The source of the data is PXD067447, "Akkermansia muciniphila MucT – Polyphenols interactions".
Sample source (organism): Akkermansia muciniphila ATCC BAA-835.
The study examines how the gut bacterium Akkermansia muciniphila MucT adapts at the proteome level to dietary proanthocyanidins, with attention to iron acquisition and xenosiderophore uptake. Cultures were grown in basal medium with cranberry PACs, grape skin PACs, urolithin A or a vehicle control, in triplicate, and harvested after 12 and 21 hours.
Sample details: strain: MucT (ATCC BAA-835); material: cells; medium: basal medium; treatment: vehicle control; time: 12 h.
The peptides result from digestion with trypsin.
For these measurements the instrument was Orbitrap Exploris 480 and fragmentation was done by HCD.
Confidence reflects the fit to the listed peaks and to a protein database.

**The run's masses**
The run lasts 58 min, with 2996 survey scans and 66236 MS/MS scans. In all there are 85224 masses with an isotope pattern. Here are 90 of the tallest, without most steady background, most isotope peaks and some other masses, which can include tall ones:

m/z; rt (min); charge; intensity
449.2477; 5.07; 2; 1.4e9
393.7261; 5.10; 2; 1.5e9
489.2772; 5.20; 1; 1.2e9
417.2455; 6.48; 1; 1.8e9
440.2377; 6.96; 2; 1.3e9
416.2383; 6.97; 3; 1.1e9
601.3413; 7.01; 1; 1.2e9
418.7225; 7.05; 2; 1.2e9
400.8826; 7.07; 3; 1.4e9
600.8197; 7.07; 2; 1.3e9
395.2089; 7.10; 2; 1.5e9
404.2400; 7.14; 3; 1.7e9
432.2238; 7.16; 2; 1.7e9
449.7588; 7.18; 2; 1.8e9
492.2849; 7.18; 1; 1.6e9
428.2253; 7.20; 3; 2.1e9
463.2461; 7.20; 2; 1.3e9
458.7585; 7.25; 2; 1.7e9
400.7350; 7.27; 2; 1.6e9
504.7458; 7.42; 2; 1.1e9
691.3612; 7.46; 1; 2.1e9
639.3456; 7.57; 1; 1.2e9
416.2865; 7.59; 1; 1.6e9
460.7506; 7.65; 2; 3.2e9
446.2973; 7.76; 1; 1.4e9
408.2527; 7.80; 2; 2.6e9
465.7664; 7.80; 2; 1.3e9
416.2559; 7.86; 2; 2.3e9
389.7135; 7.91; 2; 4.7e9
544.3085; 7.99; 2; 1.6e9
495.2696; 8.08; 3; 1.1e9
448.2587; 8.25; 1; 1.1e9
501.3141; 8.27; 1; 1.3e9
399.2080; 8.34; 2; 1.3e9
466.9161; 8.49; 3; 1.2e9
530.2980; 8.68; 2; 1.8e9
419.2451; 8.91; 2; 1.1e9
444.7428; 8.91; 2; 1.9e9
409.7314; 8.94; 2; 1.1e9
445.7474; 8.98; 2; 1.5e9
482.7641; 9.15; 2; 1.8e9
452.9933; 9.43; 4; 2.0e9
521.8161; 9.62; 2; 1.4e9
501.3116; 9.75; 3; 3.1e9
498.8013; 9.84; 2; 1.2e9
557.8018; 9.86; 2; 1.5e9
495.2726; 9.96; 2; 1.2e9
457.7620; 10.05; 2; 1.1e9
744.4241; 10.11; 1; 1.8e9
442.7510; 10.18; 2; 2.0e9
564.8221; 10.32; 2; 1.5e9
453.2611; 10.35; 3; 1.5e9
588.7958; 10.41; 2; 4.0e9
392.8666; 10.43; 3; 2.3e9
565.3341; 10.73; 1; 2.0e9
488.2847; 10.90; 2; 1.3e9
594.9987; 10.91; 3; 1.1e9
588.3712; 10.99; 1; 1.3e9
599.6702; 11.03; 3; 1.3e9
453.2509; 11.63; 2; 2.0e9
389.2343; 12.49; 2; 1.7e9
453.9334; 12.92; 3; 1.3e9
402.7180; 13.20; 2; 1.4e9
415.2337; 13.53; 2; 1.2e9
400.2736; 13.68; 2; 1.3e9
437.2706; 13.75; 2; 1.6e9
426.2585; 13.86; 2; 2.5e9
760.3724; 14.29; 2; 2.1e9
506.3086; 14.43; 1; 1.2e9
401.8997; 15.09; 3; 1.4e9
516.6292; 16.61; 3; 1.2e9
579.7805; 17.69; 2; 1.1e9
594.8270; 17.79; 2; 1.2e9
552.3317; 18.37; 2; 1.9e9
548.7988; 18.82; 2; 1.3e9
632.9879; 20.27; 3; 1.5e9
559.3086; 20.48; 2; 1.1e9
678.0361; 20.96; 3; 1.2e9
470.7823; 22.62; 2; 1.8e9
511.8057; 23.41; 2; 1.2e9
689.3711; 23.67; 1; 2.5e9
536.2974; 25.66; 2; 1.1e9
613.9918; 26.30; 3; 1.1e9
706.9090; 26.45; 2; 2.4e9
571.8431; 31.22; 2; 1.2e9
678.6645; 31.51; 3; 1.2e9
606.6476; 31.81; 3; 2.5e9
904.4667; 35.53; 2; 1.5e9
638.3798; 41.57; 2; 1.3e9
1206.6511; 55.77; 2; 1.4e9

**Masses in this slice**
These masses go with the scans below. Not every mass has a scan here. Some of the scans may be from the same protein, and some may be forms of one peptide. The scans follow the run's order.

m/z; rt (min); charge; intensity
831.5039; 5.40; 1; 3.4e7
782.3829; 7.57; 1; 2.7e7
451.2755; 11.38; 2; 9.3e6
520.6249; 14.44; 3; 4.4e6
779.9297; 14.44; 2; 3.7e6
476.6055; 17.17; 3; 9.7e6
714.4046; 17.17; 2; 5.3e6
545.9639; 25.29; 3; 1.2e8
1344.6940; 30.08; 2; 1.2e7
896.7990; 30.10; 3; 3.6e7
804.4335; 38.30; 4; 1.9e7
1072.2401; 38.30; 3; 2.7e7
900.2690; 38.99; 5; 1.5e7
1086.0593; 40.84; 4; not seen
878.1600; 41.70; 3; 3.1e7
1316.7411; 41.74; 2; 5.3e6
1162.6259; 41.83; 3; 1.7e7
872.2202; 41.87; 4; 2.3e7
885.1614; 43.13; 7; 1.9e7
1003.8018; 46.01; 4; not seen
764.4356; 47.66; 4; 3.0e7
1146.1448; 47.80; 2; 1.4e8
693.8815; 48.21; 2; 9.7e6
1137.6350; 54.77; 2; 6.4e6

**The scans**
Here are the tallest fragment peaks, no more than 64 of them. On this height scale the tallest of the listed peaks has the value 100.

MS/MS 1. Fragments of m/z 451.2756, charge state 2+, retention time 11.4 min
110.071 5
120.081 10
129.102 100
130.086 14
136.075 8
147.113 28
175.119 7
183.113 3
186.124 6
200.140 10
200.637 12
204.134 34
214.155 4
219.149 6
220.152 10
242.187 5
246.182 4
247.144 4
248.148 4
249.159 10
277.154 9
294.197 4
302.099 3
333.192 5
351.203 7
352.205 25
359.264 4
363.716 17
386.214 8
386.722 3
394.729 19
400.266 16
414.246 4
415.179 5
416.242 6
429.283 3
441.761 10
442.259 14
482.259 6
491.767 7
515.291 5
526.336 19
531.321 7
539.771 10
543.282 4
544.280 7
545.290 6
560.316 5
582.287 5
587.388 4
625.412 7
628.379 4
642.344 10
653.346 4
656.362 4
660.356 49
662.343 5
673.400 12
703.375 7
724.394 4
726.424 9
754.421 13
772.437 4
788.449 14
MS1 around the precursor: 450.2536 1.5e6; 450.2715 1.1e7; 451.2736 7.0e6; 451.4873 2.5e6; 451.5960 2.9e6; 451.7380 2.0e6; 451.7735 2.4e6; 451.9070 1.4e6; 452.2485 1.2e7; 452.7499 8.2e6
Annotation: y1 (147.113), y2 (246.182), y3 (359.264), y5 (531.321), y6 (660.356), y7 (788.449), y7++ (394.729), b2 (242.187), b5 (543.282), b6 (656.362), y1-H2O (129.102), y1-NH3 (130.086), y6-H2O (642.344), y7-NH3++ (386.214), prec-H2O++ (442.259), internal EGD (302.099), internal EGDL (415.179)
Sequences that fit:
* LKEGDLVK (probable)
Protein: ATP synthase subunit alpha (atpA, B2UNX6)

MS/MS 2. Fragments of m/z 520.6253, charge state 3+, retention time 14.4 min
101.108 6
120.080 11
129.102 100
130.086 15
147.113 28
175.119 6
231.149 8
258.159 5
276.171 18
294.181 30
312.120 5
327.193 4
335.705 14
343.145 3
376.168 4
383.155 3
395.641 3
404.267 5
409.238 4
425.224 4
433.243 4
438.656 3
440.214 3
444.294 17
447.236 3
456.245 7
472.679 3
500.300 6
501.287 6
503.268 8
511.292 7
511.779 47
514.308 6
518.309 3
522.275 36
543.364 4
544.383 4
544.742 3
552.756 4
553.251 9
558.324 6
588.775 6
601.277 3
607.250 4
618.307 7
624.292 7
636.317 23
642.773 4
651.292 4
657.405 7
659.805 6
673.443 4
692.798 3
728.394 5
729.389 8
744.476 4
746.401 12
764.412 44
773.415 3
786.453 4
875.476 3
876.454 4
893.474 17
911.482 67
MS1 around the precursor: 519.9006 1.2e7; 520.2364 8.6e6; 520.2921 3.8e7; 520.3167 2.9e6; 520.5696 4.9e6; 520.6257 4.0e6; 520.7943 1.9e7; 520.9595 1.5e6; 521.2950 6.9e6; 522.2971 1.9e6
Annotation: y1 (175.119), y4 (444.294), y5 (543.364), y6 (657.405), y7 (786.453), b6 (558.324), b8 (773.415), a1 (101.108)
Sequences that fit:
* KATASVSQENVGVIR isolated at M+1 (probable)
Protein: ATP synthase subunit alpha (atpA, B2UNX6)

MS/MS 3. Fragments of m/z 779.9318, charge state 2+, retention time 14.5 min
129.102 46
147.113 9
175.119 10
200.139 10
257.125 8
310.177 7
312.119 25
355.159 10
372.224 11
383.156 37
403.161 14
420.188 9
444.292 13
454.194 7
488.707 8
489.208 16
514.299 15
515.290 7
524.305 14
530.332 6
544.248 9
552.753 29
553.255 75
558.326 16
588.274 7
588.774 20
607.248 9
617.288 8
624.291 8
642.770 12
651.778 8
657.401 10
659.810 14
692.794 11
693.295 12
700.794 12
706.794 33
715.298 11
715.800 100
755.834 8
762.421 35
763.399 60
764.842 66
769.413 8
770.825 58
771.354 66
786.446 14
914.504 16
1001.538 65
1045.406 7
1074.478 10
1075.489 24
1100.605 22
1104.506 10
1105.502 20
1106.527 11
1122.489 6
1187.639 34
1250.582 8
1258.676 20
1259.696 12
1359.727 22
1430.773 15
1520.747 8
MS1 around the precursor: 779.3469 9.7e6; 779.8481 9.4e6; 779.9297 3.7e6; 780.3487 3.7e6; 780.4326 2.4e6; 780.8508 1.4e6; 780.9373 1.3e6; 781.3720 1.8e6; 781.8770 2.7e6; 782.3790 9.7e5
Annotation: y1 (175.119), y4 (444.292), y6 (657.401), y7 (786.446), y8 (914.504), y9 (1001.538), y10 (1100.605), y11 (1187.639), y12 (1258.676), y13 (1359.727), y14 (1430.773), b2 (200.139), b4 (372.224), b6 (558.326), y7-NH3 (769.413), a6 (530.332)
Sequences that fit:
* KATASVSQENVGVIR (confident)
Protein: ATP synthase subunit alpha (atpA, B2UNX6)

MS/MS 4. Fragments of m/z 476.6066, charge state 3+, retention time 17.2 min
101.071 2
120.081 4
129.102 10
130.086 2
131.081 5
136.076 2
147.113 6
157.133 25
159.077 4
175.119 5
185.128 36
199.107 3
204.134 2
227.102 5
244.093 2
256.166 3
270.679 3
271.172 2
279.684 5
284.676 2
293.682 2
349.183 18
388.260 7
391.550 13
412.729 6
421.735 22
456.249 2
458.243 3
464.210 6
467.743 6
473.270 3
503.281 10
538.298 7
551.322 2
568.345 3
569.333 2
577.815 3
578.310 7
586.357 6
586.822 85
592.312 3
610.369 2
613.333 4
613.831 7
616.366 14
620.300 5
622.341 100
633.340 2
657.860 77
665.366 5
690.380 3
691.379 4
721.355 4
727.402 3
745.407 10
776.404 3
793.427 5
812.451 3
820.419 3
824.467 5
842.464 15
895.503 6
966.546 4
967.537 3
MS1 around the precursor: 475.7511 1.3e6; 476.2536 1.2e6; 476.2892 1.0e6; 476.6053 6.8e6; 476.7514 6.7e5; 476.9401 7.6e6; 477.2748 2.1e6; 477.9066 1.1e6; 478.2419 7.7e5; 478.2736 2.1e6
Annotation: y1 (147.113), y4 (388.260), y5 (503.281), y6 (616.366), y7 (745.407), y8 (842.464), y8++ (421.735), b2++ (129.102), b5 (586.357), b5++ (293.682), b7 (812.451), y1-NH3 (130.086), y7-H2O (727.402), y8-H2O++ (412.729), b5-H2O (568.345), b5-NH3 (569.333), b5-H2O++ (284.676), internal DAG (244.093)
Sequences that fit:
* KKDLTPEIDAGLK (probable)
Protein: ATP synthase subunit alpha (atpA, B2UNX6)
Apparently also in the isolation window: LAAPVRVTGVDSSR/3 at m/z 476.60, with y1 (175.119), b2 (185.128), b3 (256.166), y3 (349.183), y4 (464.210), y6 (620.300), y8 (820.419)

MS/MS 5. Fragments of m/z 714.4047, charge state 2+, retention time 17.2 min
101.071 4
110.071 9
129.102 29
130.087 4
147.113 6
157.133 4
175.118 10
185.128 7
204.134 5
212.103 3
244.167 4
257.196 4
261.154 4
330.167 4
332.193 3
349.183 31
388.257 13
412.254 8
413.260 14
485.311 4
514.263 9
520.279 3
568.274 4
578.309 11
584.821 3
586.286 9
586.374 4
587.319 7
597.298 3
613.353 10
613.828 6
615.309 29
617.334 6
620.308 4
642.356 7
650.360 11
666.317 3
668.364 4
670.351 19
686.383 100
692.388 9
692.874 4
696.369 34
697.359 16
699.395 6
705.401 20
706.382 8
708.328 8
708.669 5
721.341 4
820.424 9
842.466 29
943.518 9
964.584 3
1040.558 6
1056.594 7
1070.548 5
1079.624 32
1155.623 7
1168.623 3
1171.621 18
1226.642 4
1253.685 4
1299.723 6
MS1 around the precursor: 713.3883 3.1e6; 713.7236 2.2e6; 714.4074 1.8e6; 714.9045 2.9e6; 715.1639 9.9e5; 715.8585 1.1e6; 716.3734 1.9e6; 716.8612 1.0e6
Same neutral mass as scan 4, in a different charge state and at about the same time. The peaks in common include scan 4's y1, y4 and y8.
Annotation: y1 (147.113), y4 (388.257), y8 (842.466), y9 (943.518), y10 (1056.594), y11 (1171.621), y12 (1299.723), y12++ (650.360), b2 (257.196), b4 (485.311), b9 (1040.558), b11 (1168.623), b11++ (584.821), y1-H2O (129.102), y1-NH3 (130.087), y10-NH3++ (520.279), prec-H2O++ (705.401), internal DLT (330.167)
Sequences that fit:
* KKDLTPEIDAGLK (probable)
Protein: ATP synthase subunit alpha (atpA, B2UNX6)

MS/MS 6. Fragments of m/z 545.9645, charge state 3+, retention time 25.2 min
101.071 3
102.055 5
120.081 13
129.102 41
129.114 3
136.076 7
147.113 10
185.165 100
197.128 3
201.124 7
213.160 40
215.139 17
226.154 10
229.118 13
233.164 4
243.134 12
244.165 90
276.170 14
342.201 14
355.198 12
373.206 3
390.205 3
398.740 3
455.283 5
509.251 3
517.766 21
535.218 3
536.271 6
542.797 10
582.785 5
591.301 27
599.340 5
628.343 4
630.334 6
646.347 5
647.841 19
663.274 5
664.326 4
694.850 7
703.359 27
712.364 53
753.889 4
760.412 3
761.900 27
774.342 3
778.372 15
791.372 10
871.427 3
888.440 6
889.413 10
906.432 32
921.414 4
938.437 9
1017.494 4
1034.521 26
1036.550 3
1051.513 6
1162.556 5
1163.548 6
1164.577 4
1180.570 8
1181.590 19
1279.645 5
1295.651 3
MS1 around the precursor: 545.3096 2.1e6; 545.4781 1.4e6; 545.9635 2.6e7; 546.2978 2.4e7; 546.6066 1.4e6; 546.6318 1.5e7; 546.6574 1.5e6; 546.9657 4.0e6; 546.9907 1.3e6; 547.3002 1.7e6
Annotation: y1 (147.113), y2 (244.165), y3 (373.206), y4 (536.271), y5 (664.326), y6 (778.372), y7 (906.432), y8 (1034.521), y8++ (517.766), y9 (1181.590), y9++ (591.301), y10++ (647.841), y11++ (712.364), y12++ (761.900), b2 (213.160), b3 (342.201), b4 (455.283), y1-H2O (129.102), y2-H2O (226.154), y3-H2O (355.198), y8-NH3 (1017.494), y8-NH3++ (509.251), y9-NH3 (1164.577), y9-NH3++ (582.785), y11-H2O++ (703.359), a2 (185.165), internal VE-CO (201.124), internal EL-CO (215.139), internal VE (229.118), internal EL (243.134), internal FK (276.170), internal NQYE (535.218), Q immonium (101.071), E immonium (102.055), F immonium (120.081), Y immonium (136.076)
Sequences that fit:
* IVELFKQNQYEPK (confident)
Protein: ATP synthase subunit alpha (atpA, B2UNX6)

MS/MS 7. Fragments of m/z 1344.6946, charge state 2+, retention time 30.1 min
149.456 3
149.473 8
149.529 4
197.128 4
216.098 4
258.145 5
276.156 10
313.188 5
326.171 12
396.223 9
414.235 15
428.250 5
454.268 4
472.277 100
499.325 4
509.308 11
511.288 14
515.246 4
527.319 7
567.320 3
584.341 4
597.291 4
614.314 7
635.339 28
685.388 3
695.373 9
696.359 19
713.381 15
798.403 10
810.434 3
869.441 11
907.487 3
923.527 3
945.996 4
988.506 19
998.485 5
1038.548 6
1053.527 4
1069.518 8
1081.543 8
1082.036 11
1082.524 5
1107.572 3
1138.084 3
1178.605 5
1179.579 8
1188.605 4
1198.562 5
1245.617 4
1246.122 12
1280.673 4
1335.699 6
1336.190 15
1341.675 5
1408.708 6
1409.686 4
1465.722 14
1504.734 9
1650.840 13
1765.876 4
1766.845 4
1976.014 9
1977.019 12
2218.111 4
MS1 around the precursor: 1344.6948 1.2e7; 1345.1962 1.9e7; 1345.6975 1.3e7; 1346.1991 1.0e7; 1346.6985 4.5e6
Annotation: y2 (276.156), y4 (472.277), y5 (635.339), y6 (798.403), y7 (869.441), y8 (998.485), y9 (1069.518), y10 (1198.562), y12 (1408.708), y13 (1465.722), y15 (1650.840), y16 (1765.876), y18 (1976.014), y18++ (988.506), y20++ (1081.543), y21++ (1138.084), y22++ (1188.605), y23++ (1245.617), b3 (313.188), b4 (414.235), b5 (527.319), b6 (584.341), b7 (713.381), b8 (810.434), b9 (923.527), b10 (1038.548), b13 (1280.673), b19++ (945.996), y2-H2O (258.145), y4-H2O (454.268), b4-H2O (396.223), b5-H2O (509.308), b6-NH3 (567.320), b7-H2O (695.373), b7-NH3 (696.359), a5 (499.325), a7 (685.388), prec-H2O++ (1335.699), prec-NH3++ (1336.190), internal PV (197.128), internal NT (216.098), internal PID (326.171), internal VNTL (428.250), internal PIDGK (511.288), y20++ isotope (1082.036), y23++ isotope (1246.122), y18 isotope (1977.019)
Sequences that fit:
* VVNTLGEPIDGKGPIEAEAYYPVEK (confident)
Protein: ATP synthase subunit alpha (atpA, B2UNX6)

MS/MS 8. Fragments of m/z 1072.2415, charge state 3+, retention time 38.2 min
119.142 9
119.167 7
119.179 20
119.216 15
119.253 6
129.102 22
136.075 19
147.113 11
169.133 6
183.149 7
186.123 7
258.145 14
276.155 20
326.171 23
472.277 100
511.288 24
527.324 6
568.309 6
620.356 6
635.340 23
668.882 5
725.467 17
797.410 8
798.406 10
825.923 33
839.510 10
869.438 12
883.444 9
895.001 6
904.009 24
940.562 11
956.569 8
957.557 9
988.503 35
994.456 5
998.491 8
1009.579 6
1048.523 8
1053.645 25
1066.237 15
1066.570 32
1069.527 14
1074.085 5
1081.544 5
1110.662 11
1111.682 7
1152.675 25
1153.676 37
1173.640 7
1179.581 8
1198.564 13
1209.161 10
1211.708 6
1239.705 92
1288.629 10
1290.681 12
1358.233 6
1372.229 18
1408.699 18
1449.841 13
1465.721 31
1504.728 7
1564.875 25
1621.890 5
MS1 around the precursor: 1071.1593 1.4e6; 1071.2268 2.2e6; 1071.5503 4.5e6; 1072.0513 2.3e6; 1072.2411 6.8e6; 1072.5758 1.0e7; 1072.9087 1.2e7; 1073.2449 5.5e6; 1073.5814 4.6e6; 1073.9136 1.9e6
Compared with scan 7, the neutral mass is about 526.33 Da heavier. Recurring here: scan 7's y7, y8, y9, y10, y12, y13, y18++ and y20++. Moved by the same mass: scan 7's b3 to 839.510 (b8 here), b4 to 940.562 (b9 here), b5 to 1053.645 (b10 here), b6 to 1110.662 (b11 here), b7 to 1239.705 (b12 here).
Annotation: y1 (147.113), y2 (276.155), y4 (472.277), y5 (635.340), y6 (798.406), y7 (869.438), y8 (998.491), y9 (1069.527), y10 (1198.564), y12 (1408.699), y13 (1465.721), y14++ (797.410), y15++ (825.923), y16++ (883.444), y18++ (988.503), y20++ (1081.544), b5 (527.324), b7 (725.467), b8 (839.510), b9 (940.562), b10 (1053.645), b11 (1110.662), b12 (1239.705), b12++ (620.356), b13++ (668.882), b14 (1449.841), b15 (1564.875), b16 (1621.890), b18++ (904.009), b23++ (1173.640), b24++ (1209.161), b25++ (1290.681), b26++ (1372.229), y1-H2O (129.102), y2-H2O (258.145), b18-H2O++ (895.001), a12 (1211.708), prec-H2O+++ (1066.237), prec-NH3+++ (1066.570), internal GK (186.123), internal PID (326.171), internal PIDGK (511.288), internal PIDGKG (568.309), Y immonium (136.075)
Sequences that fit:
* SLLGRVVNTLGEPIDGKGPIEAEAYYPVEK (confident)
Protein: ATP synthase subunit alpha (atpA, B2UNX6)

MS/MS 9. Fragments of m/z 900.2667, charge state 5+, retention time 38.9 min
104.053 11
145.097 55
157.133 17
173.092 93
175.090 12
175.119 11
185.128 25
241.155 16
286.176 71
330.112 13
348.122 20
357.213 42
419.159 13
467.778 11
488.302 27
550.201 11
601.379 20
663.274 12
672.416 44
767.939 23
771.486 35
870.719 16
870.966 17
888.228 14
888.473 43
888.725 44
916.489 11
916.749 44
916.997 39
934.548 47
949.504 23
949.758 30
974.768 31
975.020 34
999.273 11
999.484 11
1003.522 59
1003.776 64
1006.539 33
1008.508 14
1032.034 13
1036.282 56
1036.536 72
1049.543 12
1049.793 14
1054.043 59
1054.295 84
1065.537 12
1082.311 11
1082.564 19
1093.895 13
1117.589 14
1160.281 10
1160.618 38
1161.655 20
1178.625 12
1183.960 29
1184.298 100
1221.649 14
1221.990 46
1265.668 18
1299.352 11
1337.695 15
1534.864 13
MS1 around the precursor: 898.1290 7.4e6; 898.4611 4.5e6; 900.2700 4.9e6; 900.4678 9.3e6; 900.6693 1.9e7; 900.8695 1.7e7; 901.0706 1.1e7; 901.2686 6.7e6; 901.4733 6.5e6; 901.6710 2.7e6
Annotation: y1 (175.119), y5 (601.379), y6 (672.416), y7 (771.486), y8 (934.548), y8++ (467.778), y13 (1534.864), y13++ (767.939), y17++ (1006.539), y29+++ (1117.589), y30+++ (1160.281), y31+++ (1183.960), y32+++ (1221.649), b2 (173.092), b3 (286.176), b4 (357.213), y16-NH3++ (949.504), a2 (145.097), internal MDT-H2O (330.112), internal MDT (348.122), internal AMDT (419.159), M immonium (104.053), y30+++ isotope (1160.618), y31+++ isotope (1184.298), y32+++ isotope (1221.990)
Sequences that fit:
* TAIAMDTMIAQAEQNRLAEEGKLPDHQPLYNIYVAIGQKR (probable)
Protein: ATP synthase subunit alpha (atpA, B2UNX6)

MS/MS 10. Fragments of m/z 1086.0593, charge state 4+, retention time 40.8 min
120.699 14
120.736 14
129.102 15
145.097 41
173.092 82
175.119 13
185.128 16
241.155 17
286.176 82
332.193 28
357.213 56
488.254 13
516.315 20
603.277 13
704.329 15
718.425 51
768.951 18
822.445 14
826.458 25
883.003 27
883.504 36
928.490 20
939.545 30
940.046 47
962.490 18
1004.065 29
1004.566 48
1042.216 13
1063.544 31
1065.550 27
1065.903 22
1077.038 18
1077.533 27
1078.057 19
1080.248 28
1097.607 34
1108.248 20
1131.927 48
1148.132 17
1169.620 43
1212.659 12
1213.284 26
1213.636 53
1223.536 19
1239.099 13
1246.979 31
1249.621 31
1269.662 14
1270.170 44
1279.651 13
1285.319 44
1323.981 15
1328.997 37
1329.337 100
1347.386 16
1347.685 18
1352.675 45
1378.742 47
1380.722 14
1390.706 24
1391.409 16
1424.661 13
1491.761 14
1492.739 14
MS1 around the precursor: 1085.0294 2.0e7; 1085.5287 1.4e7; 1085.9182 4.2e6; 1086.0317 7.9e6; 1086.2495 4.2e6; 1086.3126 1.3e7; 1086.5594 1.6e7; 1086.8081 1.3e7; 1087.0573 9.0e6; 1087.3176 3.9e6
Relative to scan 9, this peptide measures about 156.09 Da lighter. Shared peaks include scan 9's b2, b3 and b4. Shifted by that mass, divided by the ion's charge: scan 9's y6 to 516.315 (y5 here), y17++ to 928.490 (y16++ here), y29+++ to 1065.550 (y28+++ here), y30+++ to 1108.248 (y29+++ here), y31+++ to 1131.927 (y30+++ here).
Annotation: y3 (332.193), y5 (516.315), y14++ (822.445), y16++ (928.490), y28+++ (1065.550), y29+++ (1108.248), y30+++ (1131.927), y31+++ (1169.620), y32+++ (1213.284), y33+++ (1246.979), y34+++ (1285.319), y35+++ (1328.997), y36+++ (1352.675), b2 (173.092), b3 (286.176), b4 (357.213), b5 (488.254), b6 (603.277), b7 (704.329), y1-H2O (129.102), a2 (145.097), y35+++ isotope (1329.337)
Sequences that fit:
* TAIAMDTMIAQAEQNRLAEEGKLPDHQPLYNIYVAIGQK (probable)
Protein: ATP synthase subunit alpha (atpA, B2UNX6)
Apparently also in the isolation window: VKNIVRELNNEKVDILEWTEDPVTFVR/3 at m/z 1085.92, with y1 (175.119), y6 (718.425), y8 (962.490), y9 (1063.544), y10 (1249.621)

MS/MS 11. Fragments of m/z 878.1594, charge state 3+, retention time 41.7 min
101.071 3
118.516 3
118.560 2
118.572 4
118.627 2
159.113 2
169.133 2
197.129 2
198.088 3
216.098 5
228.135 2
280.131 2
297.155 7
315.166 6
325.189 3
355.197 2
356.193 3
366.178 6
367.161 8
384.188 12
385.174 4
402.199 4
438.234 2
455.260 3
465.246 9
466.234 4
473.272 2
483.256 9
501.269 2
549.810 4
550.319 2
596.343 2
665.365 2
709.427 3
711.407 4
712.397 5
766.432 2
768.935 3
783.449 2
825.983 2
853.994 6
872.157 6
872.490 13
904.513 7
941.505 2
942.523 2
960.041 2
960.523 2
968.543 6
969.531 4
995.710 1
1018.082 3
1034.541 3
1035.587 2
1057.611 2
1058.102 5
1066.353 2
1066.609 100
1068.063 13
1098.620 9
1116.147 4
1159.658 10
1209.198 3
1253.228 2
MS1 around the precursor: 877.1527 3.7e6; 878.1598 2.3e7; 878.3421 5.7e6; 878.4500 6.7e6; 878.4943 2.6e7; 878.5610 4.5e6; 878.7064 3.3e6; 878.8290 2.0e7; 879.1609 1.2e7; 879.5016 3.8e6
Annotation: y7 (783.449), y10 (1098.620), y10++ (549.810), y13++ (712.397), y14++ (768.935), y16++ (853.994), y17++ (904.513), y18++ (968.543), y19++ (1018.082), y20++ (1066.609), y21++ (1116.147), y22++ (1159.658), y23++ (1209.198), b2 (216.098), b3 (315.166), b4 (402.199), b5 (501.269), y7-NH3 (766.432), y18-NH3++ (960.041), y20-H2O++ (1057.611), y20-NH3++ (1058.102), b2-H2O (198.088), b3-H2O (297.155), b4-H2O (384.188), b4-NH3 (385.174), b5-H2O (483.256), a1 (101.071), a5 (473.272), prec-H2O+++ (872.157), prec-NH3+++ (872.490), internal VP-CO (169.133), internal VP (197.129), internal VQ (228.135), internal PVQ (325.189), internal PVQTGI (596.343)
Sequences that fit:
* QSVSVPVQTGILPIDAMIPIGRGQR (confident)
Protein: ATP synthase subunit alpha (atpA, B2UNX6)

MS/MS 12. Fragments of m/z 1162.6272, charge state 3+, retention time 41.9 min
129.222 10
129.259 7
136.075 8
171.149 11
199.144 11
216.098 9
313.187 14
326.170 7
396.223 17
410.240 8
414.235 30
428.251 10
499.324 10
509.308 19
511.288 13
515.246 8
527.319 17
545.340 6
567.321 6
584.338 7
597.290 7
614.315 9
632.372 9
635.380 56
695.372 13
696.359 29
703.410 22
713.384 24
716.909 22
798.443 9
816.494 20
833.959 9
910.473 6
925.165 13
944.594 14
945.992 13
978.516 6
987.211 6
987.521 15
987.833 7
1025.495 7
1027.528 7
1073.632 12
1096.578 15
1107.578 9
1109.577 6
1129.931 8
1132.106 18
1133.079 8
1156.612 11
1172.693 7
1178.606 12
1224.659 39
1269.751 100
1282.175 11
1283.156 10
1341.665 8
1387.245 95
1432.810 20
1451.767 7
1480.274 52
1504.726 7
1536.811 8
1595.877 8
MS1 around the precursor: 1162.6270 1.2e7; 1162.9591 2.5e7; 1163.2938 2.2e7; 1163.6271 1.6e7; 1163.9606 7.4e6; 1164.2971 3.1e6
Compared with scan 7, the neutral mass is about 797.49 Da heavier. Recurring here: scan 7's b3, b4, b5, b6, b7 and b19++. Moved by the same mass, divided by the ion's charge: scan 7's y2 to 1073.632 (y10 here), y4 to 1269.751 (y12 here), y5 to 1432.810 (y13 here), y6 to 1595.877 (y14 here), y18++ to 1387.245 (y26++ here).
Annotation: y5 (545.340), y6 (632.372), y7 (703.410), y8 (816.494), y9 (944.594), y10 (1073.632), y11 (1172.693), y12 (1269.751), y12++ (635.380), y13 (1432.810), y13++ (716.909), y14 (1595.877), y14++ (798.443), y15++ (833.959), y21++ (1132.106), y23++ (1224.659), y24++ (1282.175), y26++ (1387.245), y27++ (1451.767), y28++ (1480.274), y29++ (1536.811), y31+++ (1096.578), b2 (199.144), b3 (313.187), b4 (414.235), b5 (527.319), b6 (584.338), b7 (713.384), b18++ (910.473), b19++ (945.992), b20++ (1027.528), b4-H2O (396.223), b5-H2O (509.308), b7-H2O (695.372), b7-NH3 (696.359), a2 (171.149), a5 (499.324), prec-H2O+++ (1156.612), internal NT (216.098), internal PID (326.170), internal VNTL (428.251), internal PIDGK (511.288), Y immonium (136.075)
Sequences that fit:
* VVNTLGEPIDGKGPIEAEAYYPVEKIASGIISR (confident)
Protein: ATP synthase subunit alpha (atpA, B2UNX6)

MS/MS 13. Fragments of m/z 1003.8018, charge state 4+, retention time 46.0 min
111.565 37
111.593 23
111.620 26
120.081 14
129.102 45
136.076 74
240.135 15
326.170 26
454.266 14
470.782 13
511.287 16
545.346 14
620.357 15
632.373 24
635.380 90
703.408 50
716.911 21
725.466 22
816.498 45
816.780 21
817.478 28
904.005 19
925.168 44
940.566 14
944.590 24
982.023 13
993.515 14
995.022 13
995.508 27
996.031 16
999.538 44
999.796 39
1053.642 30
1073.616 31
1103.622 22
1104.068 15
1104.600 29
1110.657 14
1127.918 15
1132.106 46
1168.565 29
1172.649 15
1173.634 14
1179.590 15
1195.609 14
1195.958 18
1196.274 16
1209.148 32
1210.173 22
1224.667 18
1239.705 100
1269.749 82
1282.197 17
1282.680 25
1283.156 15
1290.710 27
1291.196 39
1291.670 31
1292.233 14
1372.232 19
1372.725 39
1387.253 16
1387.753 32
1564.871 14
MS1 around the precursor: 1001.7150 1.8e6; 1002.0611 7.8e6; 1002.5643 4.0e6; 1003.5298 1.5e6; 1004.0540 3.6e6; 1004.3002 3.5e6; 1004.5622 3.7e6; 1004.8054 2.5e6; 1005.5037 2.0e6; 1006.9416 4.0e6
Against scan 12, this peptide measures about 526.32 Da heavier. Shared peaks include scan 12's y10, y12, y12++, y13++, y21++, y23++, y24++ and y26++. Moved by the same mass: scan 12's b2 to 725.466 (b7 here), b4 to 940.566 (b9 here), b5 to 1053.642 (b10 here), b6 to 1110.657 (b11 here), b7 to 1239.705 (b12 here).
Annotation: y5 (545.346), y6 (632.373), y7 (703.408), y8 (816.498), y9 (944.590), y10 (1073.616), y12 (1269.749), y12++ (635.380), y13++ (716.911), y21++ (1132.106), y23++ (1224.667), y23+++ (816.780), y24++ (1282.197), y26++ (1387.253), y26+++ (925.168), b7 (725.466), b9 (940.566), b9++ (470.782), b10 (1053.642), b11 (1110.657), b12 (1239.705), b12++ (620.357), b15 (1564.871), b18++ (904.005), b23++ (1173.634), b24++ (1209.148), b25++ (1290.710), b26++ (1372.232), prec-NH3++++ (999.538), internal PID (326.170), internal PVEK (454.266), internal PIDGK (511.287), Y immonium (136.076), prec-NH3++++ isotope (999.796), b26++ isotope (1372.725), y26++ isotope (1387.753)
Sequences that fit:
* SLLGRVVNTLGEPIDGKGPIEAEAYYPVEKIASGIISR (confident)
Protein: ATP synthase subunit alpha (atpA, B2UNX6)

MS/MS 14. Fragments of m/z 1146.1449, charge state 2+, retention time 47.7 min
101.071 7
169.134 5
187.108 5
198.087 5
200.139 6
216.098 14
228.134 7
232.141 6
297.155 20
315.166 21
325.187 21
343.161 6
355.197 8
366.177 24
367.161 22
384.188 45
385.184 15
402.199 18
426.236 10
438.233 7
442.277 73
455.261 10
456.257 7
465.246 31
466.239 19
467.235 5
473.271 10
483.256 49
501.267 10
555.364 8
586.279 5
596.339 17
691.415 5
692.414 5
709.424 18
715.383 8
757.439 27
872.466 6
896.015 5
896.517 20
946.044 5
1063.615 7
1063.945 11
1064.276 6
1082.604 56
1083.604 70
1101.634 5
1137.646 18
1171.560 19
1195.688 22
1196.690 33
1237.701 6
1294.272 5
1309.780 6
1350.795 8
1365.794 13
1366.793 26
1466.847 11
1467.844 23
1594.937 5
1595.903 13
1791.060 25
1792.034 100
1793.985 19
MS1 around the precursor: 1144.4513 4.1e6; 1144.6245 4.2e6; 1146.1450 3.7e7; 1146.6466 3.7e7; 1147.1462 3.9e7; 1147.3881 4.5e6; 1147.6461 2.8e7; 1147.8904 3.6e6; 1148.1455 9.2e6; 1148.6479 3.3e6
Against scan 11, this peptide measures about 341.18 Da lighter. Recurring here: scan 11's b2, b3, b4 and b5. Moved by the same mass, divided by the ion's charge: scan 11's y7 to 442.277 (y4 here), y10 to 757.439 (y7 here), y20++ to 896.015 (y17++ here).
Annotation: y2 (232.141), y4 (442.277), y5 (555.364), y7 (757.439), y8 (872.466), y10 (1082.604), y11 (1195.688), y13 (1365.794), y14 (1466.847), y17++ (896.015), b2 (216.098), b3 (315.166), b4 (402.199), b5 (501.267), b2-H2O (198.087), b3-H2O (297.155), b4-H2O (384.188), b5-H2O (483.256), a1 (101.071), a5 (473.271), internal PVQ (325.187), internal PVQT (426.236), internal PVQTGI (596.339), y10 isotope (1083.604)
Sequences that fit:
* QSVSVPVQTGILPIDAMIPIGR (confident)
Protein: ATP synthase subunit alpha (atpA, B2UNX6)

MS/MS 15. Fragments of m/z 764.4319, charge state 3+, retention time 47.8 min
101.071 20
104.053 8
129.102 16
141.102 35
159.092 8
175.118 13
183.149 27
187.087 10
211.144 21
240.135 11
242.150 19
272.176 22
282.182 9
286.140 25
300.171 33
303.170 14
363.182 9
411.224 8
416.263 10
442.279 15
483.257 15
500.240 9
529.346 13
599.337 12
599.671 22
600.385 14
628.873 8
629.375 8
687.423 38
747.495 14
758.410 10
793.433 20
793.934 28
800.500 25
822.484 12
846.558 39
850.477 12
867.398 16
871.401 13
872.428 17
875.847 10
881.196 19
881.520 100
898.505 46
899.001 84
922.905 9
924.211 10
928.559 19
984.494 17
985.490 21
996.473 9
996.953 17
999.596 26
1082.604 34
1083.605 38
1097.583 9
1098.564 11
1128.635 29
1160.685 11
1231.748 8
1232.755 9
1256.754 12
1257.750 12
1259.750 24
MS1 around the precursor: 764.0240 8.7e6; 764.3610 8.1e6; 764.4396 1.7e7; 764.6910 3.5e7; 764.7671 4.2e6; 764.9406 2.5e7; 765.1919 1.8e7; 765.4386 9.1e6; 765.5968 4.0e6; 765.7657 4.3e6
Annotation: y1 (175.118), y4 (442.279), y10 (1082.604), b5-H2O (483.257), a1 (101.071), M immonium (104.053), y10 isotope (1083.605)
Sequences that fit:
* QSVSVPVQTGILPIDAMIPIGR (possible)
Protein: ATP synthase subunit alpha (atpA, B2UNX6), if the peptide is right
Apparently also in the isolation window: GDIQPGIRLPLVPLAEEKEAQLSALLQR/4 at m/z 764.44, with b3 (286.140), y3 (416.263), y4 (529.346), y5 (600.385), y7 (800.500), y8 (928.559), y9 (999.596), y10 (1128.635), b11 (1160.685), b12 (1259.750)

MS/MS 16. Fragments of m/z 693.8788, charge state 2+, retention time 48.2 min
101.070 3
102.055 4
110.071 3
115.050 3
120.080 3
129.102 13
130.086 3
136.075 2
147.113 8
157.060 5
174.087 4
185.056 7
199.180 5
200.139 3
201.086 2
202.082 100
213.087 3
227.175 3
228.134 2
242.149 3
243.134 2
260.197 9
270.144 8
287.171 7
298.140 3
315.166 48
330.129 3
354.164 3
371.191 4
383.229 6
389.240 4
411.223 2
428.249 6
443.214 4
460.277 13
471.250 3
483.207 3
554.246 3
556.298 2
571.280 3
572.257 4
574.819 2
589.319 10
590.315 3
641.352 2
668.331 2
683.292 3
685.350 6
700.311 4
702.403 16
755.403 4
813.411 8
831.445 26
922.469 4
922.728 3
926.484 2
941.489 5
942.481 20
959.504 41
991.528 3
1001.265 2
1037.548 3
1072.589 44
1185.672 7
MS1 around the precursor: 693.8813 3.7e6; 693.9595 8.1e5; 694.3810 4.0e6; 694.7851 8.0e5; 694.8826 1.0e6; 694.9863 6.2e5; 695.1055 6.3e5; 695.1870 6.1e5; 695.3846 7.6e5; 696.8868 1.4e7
Annotation: y1 (147.113), y2 (260.197), y3 (389.240), y4 (460.277), y5 (589.319), y6 (702.403), y7 (831.445), y8 (959.504), y9 (1072.589), y10 (1185.672), b2 (202.082), b3 (315.166), b4 (428.249), b6 (685.350), y1-H2O (129.102), y1-NH3 (130.086), y8-H2O (941.489), y8-NH3 (942.481), y8-H2O++ (471.250), y11-H2O++ (641.352), b2-NH3 (185.056), b3-NH3 (298.140), b4-NH3 (411.223), b6-NH3 (668.331), a2 (174.087), a3 (287.171), internal IL-CO (199.180), internal NI-CO (200.139), internal EA (201.086), internal IL (227.175), internal NI (228.134), internal LQ (242.149), internal EL (243.134), internal EAE (330.129), internal LQE (371.191), internal ELEA (443.214), Q immonium (101.070), E immonium (102.055)
Sequences that fit:
* SNILQELEAEIK (confident)
Protein: ATP synthase subunit alpha (atpA, B2UNX6)

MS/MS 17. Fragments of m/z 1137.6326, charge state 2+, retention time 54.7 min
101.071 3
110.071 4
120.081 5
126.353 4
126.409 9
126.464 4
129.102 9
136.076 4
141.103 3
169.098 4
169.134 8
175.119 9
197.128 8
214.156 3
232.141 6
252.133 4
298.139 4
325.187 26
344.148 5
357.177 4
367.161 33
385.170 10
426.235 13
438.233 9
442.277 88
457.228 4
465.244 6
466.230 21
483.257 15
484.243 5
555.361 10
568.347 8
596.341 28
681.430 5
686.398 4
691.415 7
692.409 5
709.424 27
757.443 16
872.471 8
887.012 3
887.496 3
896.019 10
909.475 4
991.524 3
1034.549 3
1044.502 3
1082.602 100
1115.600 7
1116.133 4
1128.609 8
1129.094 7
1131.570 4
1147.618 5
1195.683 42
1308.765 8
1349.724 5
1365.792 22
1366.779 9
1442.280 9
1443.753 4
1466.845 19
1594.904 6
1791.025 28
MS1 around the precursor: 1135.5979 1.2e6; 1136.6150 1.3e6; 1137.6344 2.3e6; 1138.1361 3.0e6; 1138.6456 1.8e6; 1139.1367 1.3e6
Relative to scan 14, the neutral mass is about 17.02 Da lighter. Recurring here: that scan's y5, y7, y8, y10, y11, y13, y14 and y17++. Moved by the same mass: that scan's b3 to 298.139, b4 to 385.170, b5 to 484.243.
Annotation: y1 (175.119), y2 (232.141), y4 (442.277), y5 (555.361), y6 (686.398), y7 (757.443), y8 (872.471), y10 (1082.602), y11 (1195.683), y12 (1308.765), y13 (1365.792), y14 (1466.845), y15 (1594.904), y17 (1791.025), y17++ (896.019), b3 (298.139), b4 (385.170), b5 (484.243), b9 (909.475), y17-H2O++ (887.012), y17-NH3++ (887.496), b4-H2O (367.161), b5-H2O (466.230), a4 (357.177), prec-H2O++ (1128.609), prec-NH3++ (1129.094), internal VP-CO (169.134), internal VP (197.128), internal PVQ (325.187), internal PVQT (426.235), internal PVQTG (483.257), internal PVQTGI (596.341), Q immonium (101.071)
Sequences that fit:
* [-17.0265]-QSVSVPVQTGILPIDAMIPIGR (confident)
Protein: ATP synthase subunit alpha (atpA, B2UNX6)

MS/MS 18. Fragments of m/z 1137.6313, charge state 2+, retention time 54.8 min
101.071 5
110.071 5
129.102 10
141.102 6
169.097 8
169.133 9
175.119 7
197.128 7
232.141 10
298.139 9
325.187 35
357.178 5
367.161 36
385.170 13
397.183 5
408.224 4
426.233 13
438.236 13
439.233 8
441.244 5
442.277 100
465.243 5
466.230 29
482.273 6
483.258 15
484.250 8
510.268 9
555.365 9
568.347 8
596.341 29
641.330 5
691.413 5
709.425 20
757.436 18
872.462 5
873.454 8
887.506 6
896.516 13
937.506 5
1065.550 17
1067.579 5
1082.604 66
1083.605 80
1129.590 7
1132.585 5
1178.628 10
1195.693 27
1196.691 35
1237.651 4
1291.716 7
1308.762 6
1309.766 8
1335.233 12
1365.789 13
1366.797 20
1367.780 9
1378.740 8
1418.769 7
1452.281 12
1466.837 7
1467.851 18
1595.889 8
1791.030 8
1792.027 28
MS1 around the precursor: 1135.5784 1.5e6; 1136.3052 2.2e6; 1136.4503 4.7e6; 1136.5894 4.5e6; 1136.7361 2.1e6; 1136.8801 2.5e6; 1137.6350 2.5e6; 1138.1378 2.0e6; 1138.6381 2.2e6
The same precursor as scan 17 and at about the same time. The peaks in common include that scan's y7, y8, y10, y11, y12, y13, y14 and y17.
Annotation: y1 (175.119), y2 (232.141), y4 (442.277), y5 (555.365), y7 (757.436), y8 (872.462), y10 (1082.604), y11 (1195.693), y12 (1308.762), y13 (1365.789), y14 (1466.837), y17 (1791.030), b3 (298.139), b4 (385.170), y17-NH3++ (887.506), b4-H2O (367.161), b5-H2O (466.230), a4 (357.178), internal PVQ (325.187), internal PVQT (426.233), internal PVQTG (483.258), internal PVQTGI (596.341), internal PIDAMI (641.330), Q immonium (101.071), y10 isotope (1083.605), y11 isotope (1196.691), y12 isotope (1309.766), y13 isotope (1366.797)
Sequences that fit:
* [-17.0265]-QSVSVPVQTGILPIDAMIPIGR (confident)
Protein: ATP synthase subunit alpha (atpA, B2UNX6)

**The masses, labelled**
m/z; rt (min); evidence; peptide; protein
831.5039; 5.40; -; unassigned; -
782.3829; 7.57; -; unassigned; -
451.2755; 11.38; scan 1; LKEGDLVK; atpA
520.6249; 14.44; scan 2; KATASVSQENVGVIR isolated at M+1; atpA
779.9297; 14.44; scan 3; KATASVSQENVGVIR; atpA
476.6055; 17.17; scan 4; KKDLTPEIDAGLK; atpA
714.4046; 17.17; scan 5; KKDLTPEIDAGLK; atpA
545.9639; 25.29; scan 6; IVELFKQNQYEPK; atpA
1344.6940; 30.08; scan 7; VVNTLGEPIDGKGPIEAEAYYPVEK; atpA
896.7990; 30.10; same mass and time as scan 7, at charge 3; VVNTLGEPIDGKGPIEAEAYYPVEK; atpA
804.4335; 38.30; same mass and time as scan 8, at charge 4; SLLGRVVNTLGEPIDGKGPIEAEAYYPVEK; atpA
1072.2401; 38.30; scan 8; SLLGRVVNTLGEPIDGKGPIEAEAYYPVEK; atpA
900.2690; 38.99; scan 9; TAIAMDTMIAQAEQNRLAEEGKLPDHQPLYNIYVAIGQKR; atpA
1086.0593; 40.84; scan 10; TAIAMDTMIAQAEQNRLAEEGKLPDHQPLYNIYVAIGQK; atpA
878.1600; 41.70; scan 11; QSVSVPVQTGILPIDAMIPIGRGQR; atpA
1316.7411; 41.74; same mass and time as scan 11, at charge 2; QSVSVPVQTGILPIDAMIPIGRGQR; atpA
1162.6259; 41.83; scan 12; VVNTLGEPIDGKGPIEAEAYYPVEKIASGIISR; atpA
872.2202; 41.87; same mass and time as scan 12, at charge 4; VVNTLGEPIDGKGPIEAEAYYPVEKIASGIISR; atpA
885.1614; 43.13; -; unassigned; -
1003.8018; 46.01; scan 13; SLLGRVVNTLGEPIDGKGPIEAEAYYPVEKIASGIISR; atpA
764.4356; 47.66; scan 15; QSVSVPVQTGILPIDAMIPIGR (uncertain); atpA, if the peptide is right
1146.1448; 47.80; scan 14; QSVSVPVQTGILPIDAMIPIGR; atpA
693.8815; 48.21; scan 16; SNILQELEAEIK; atpA
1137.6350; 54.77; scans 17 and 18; [-17.0265]-QSVSVPVQTGILPIDAMIPIGR; atpA

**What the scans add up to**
- Scans 1, 2, 3, 4, 5, 6, 7, 8, 9, 10, 11, 12, 13, 14, 16, 17 and 18: 13 peptides of ATP synthase subunit alpha (atpA, B2UNX6). These scans cover residues 2-28, 78-85, 98-160, 172-211, 425-437 and 487-499 of its 510 residues. Scan 15 may belong here too.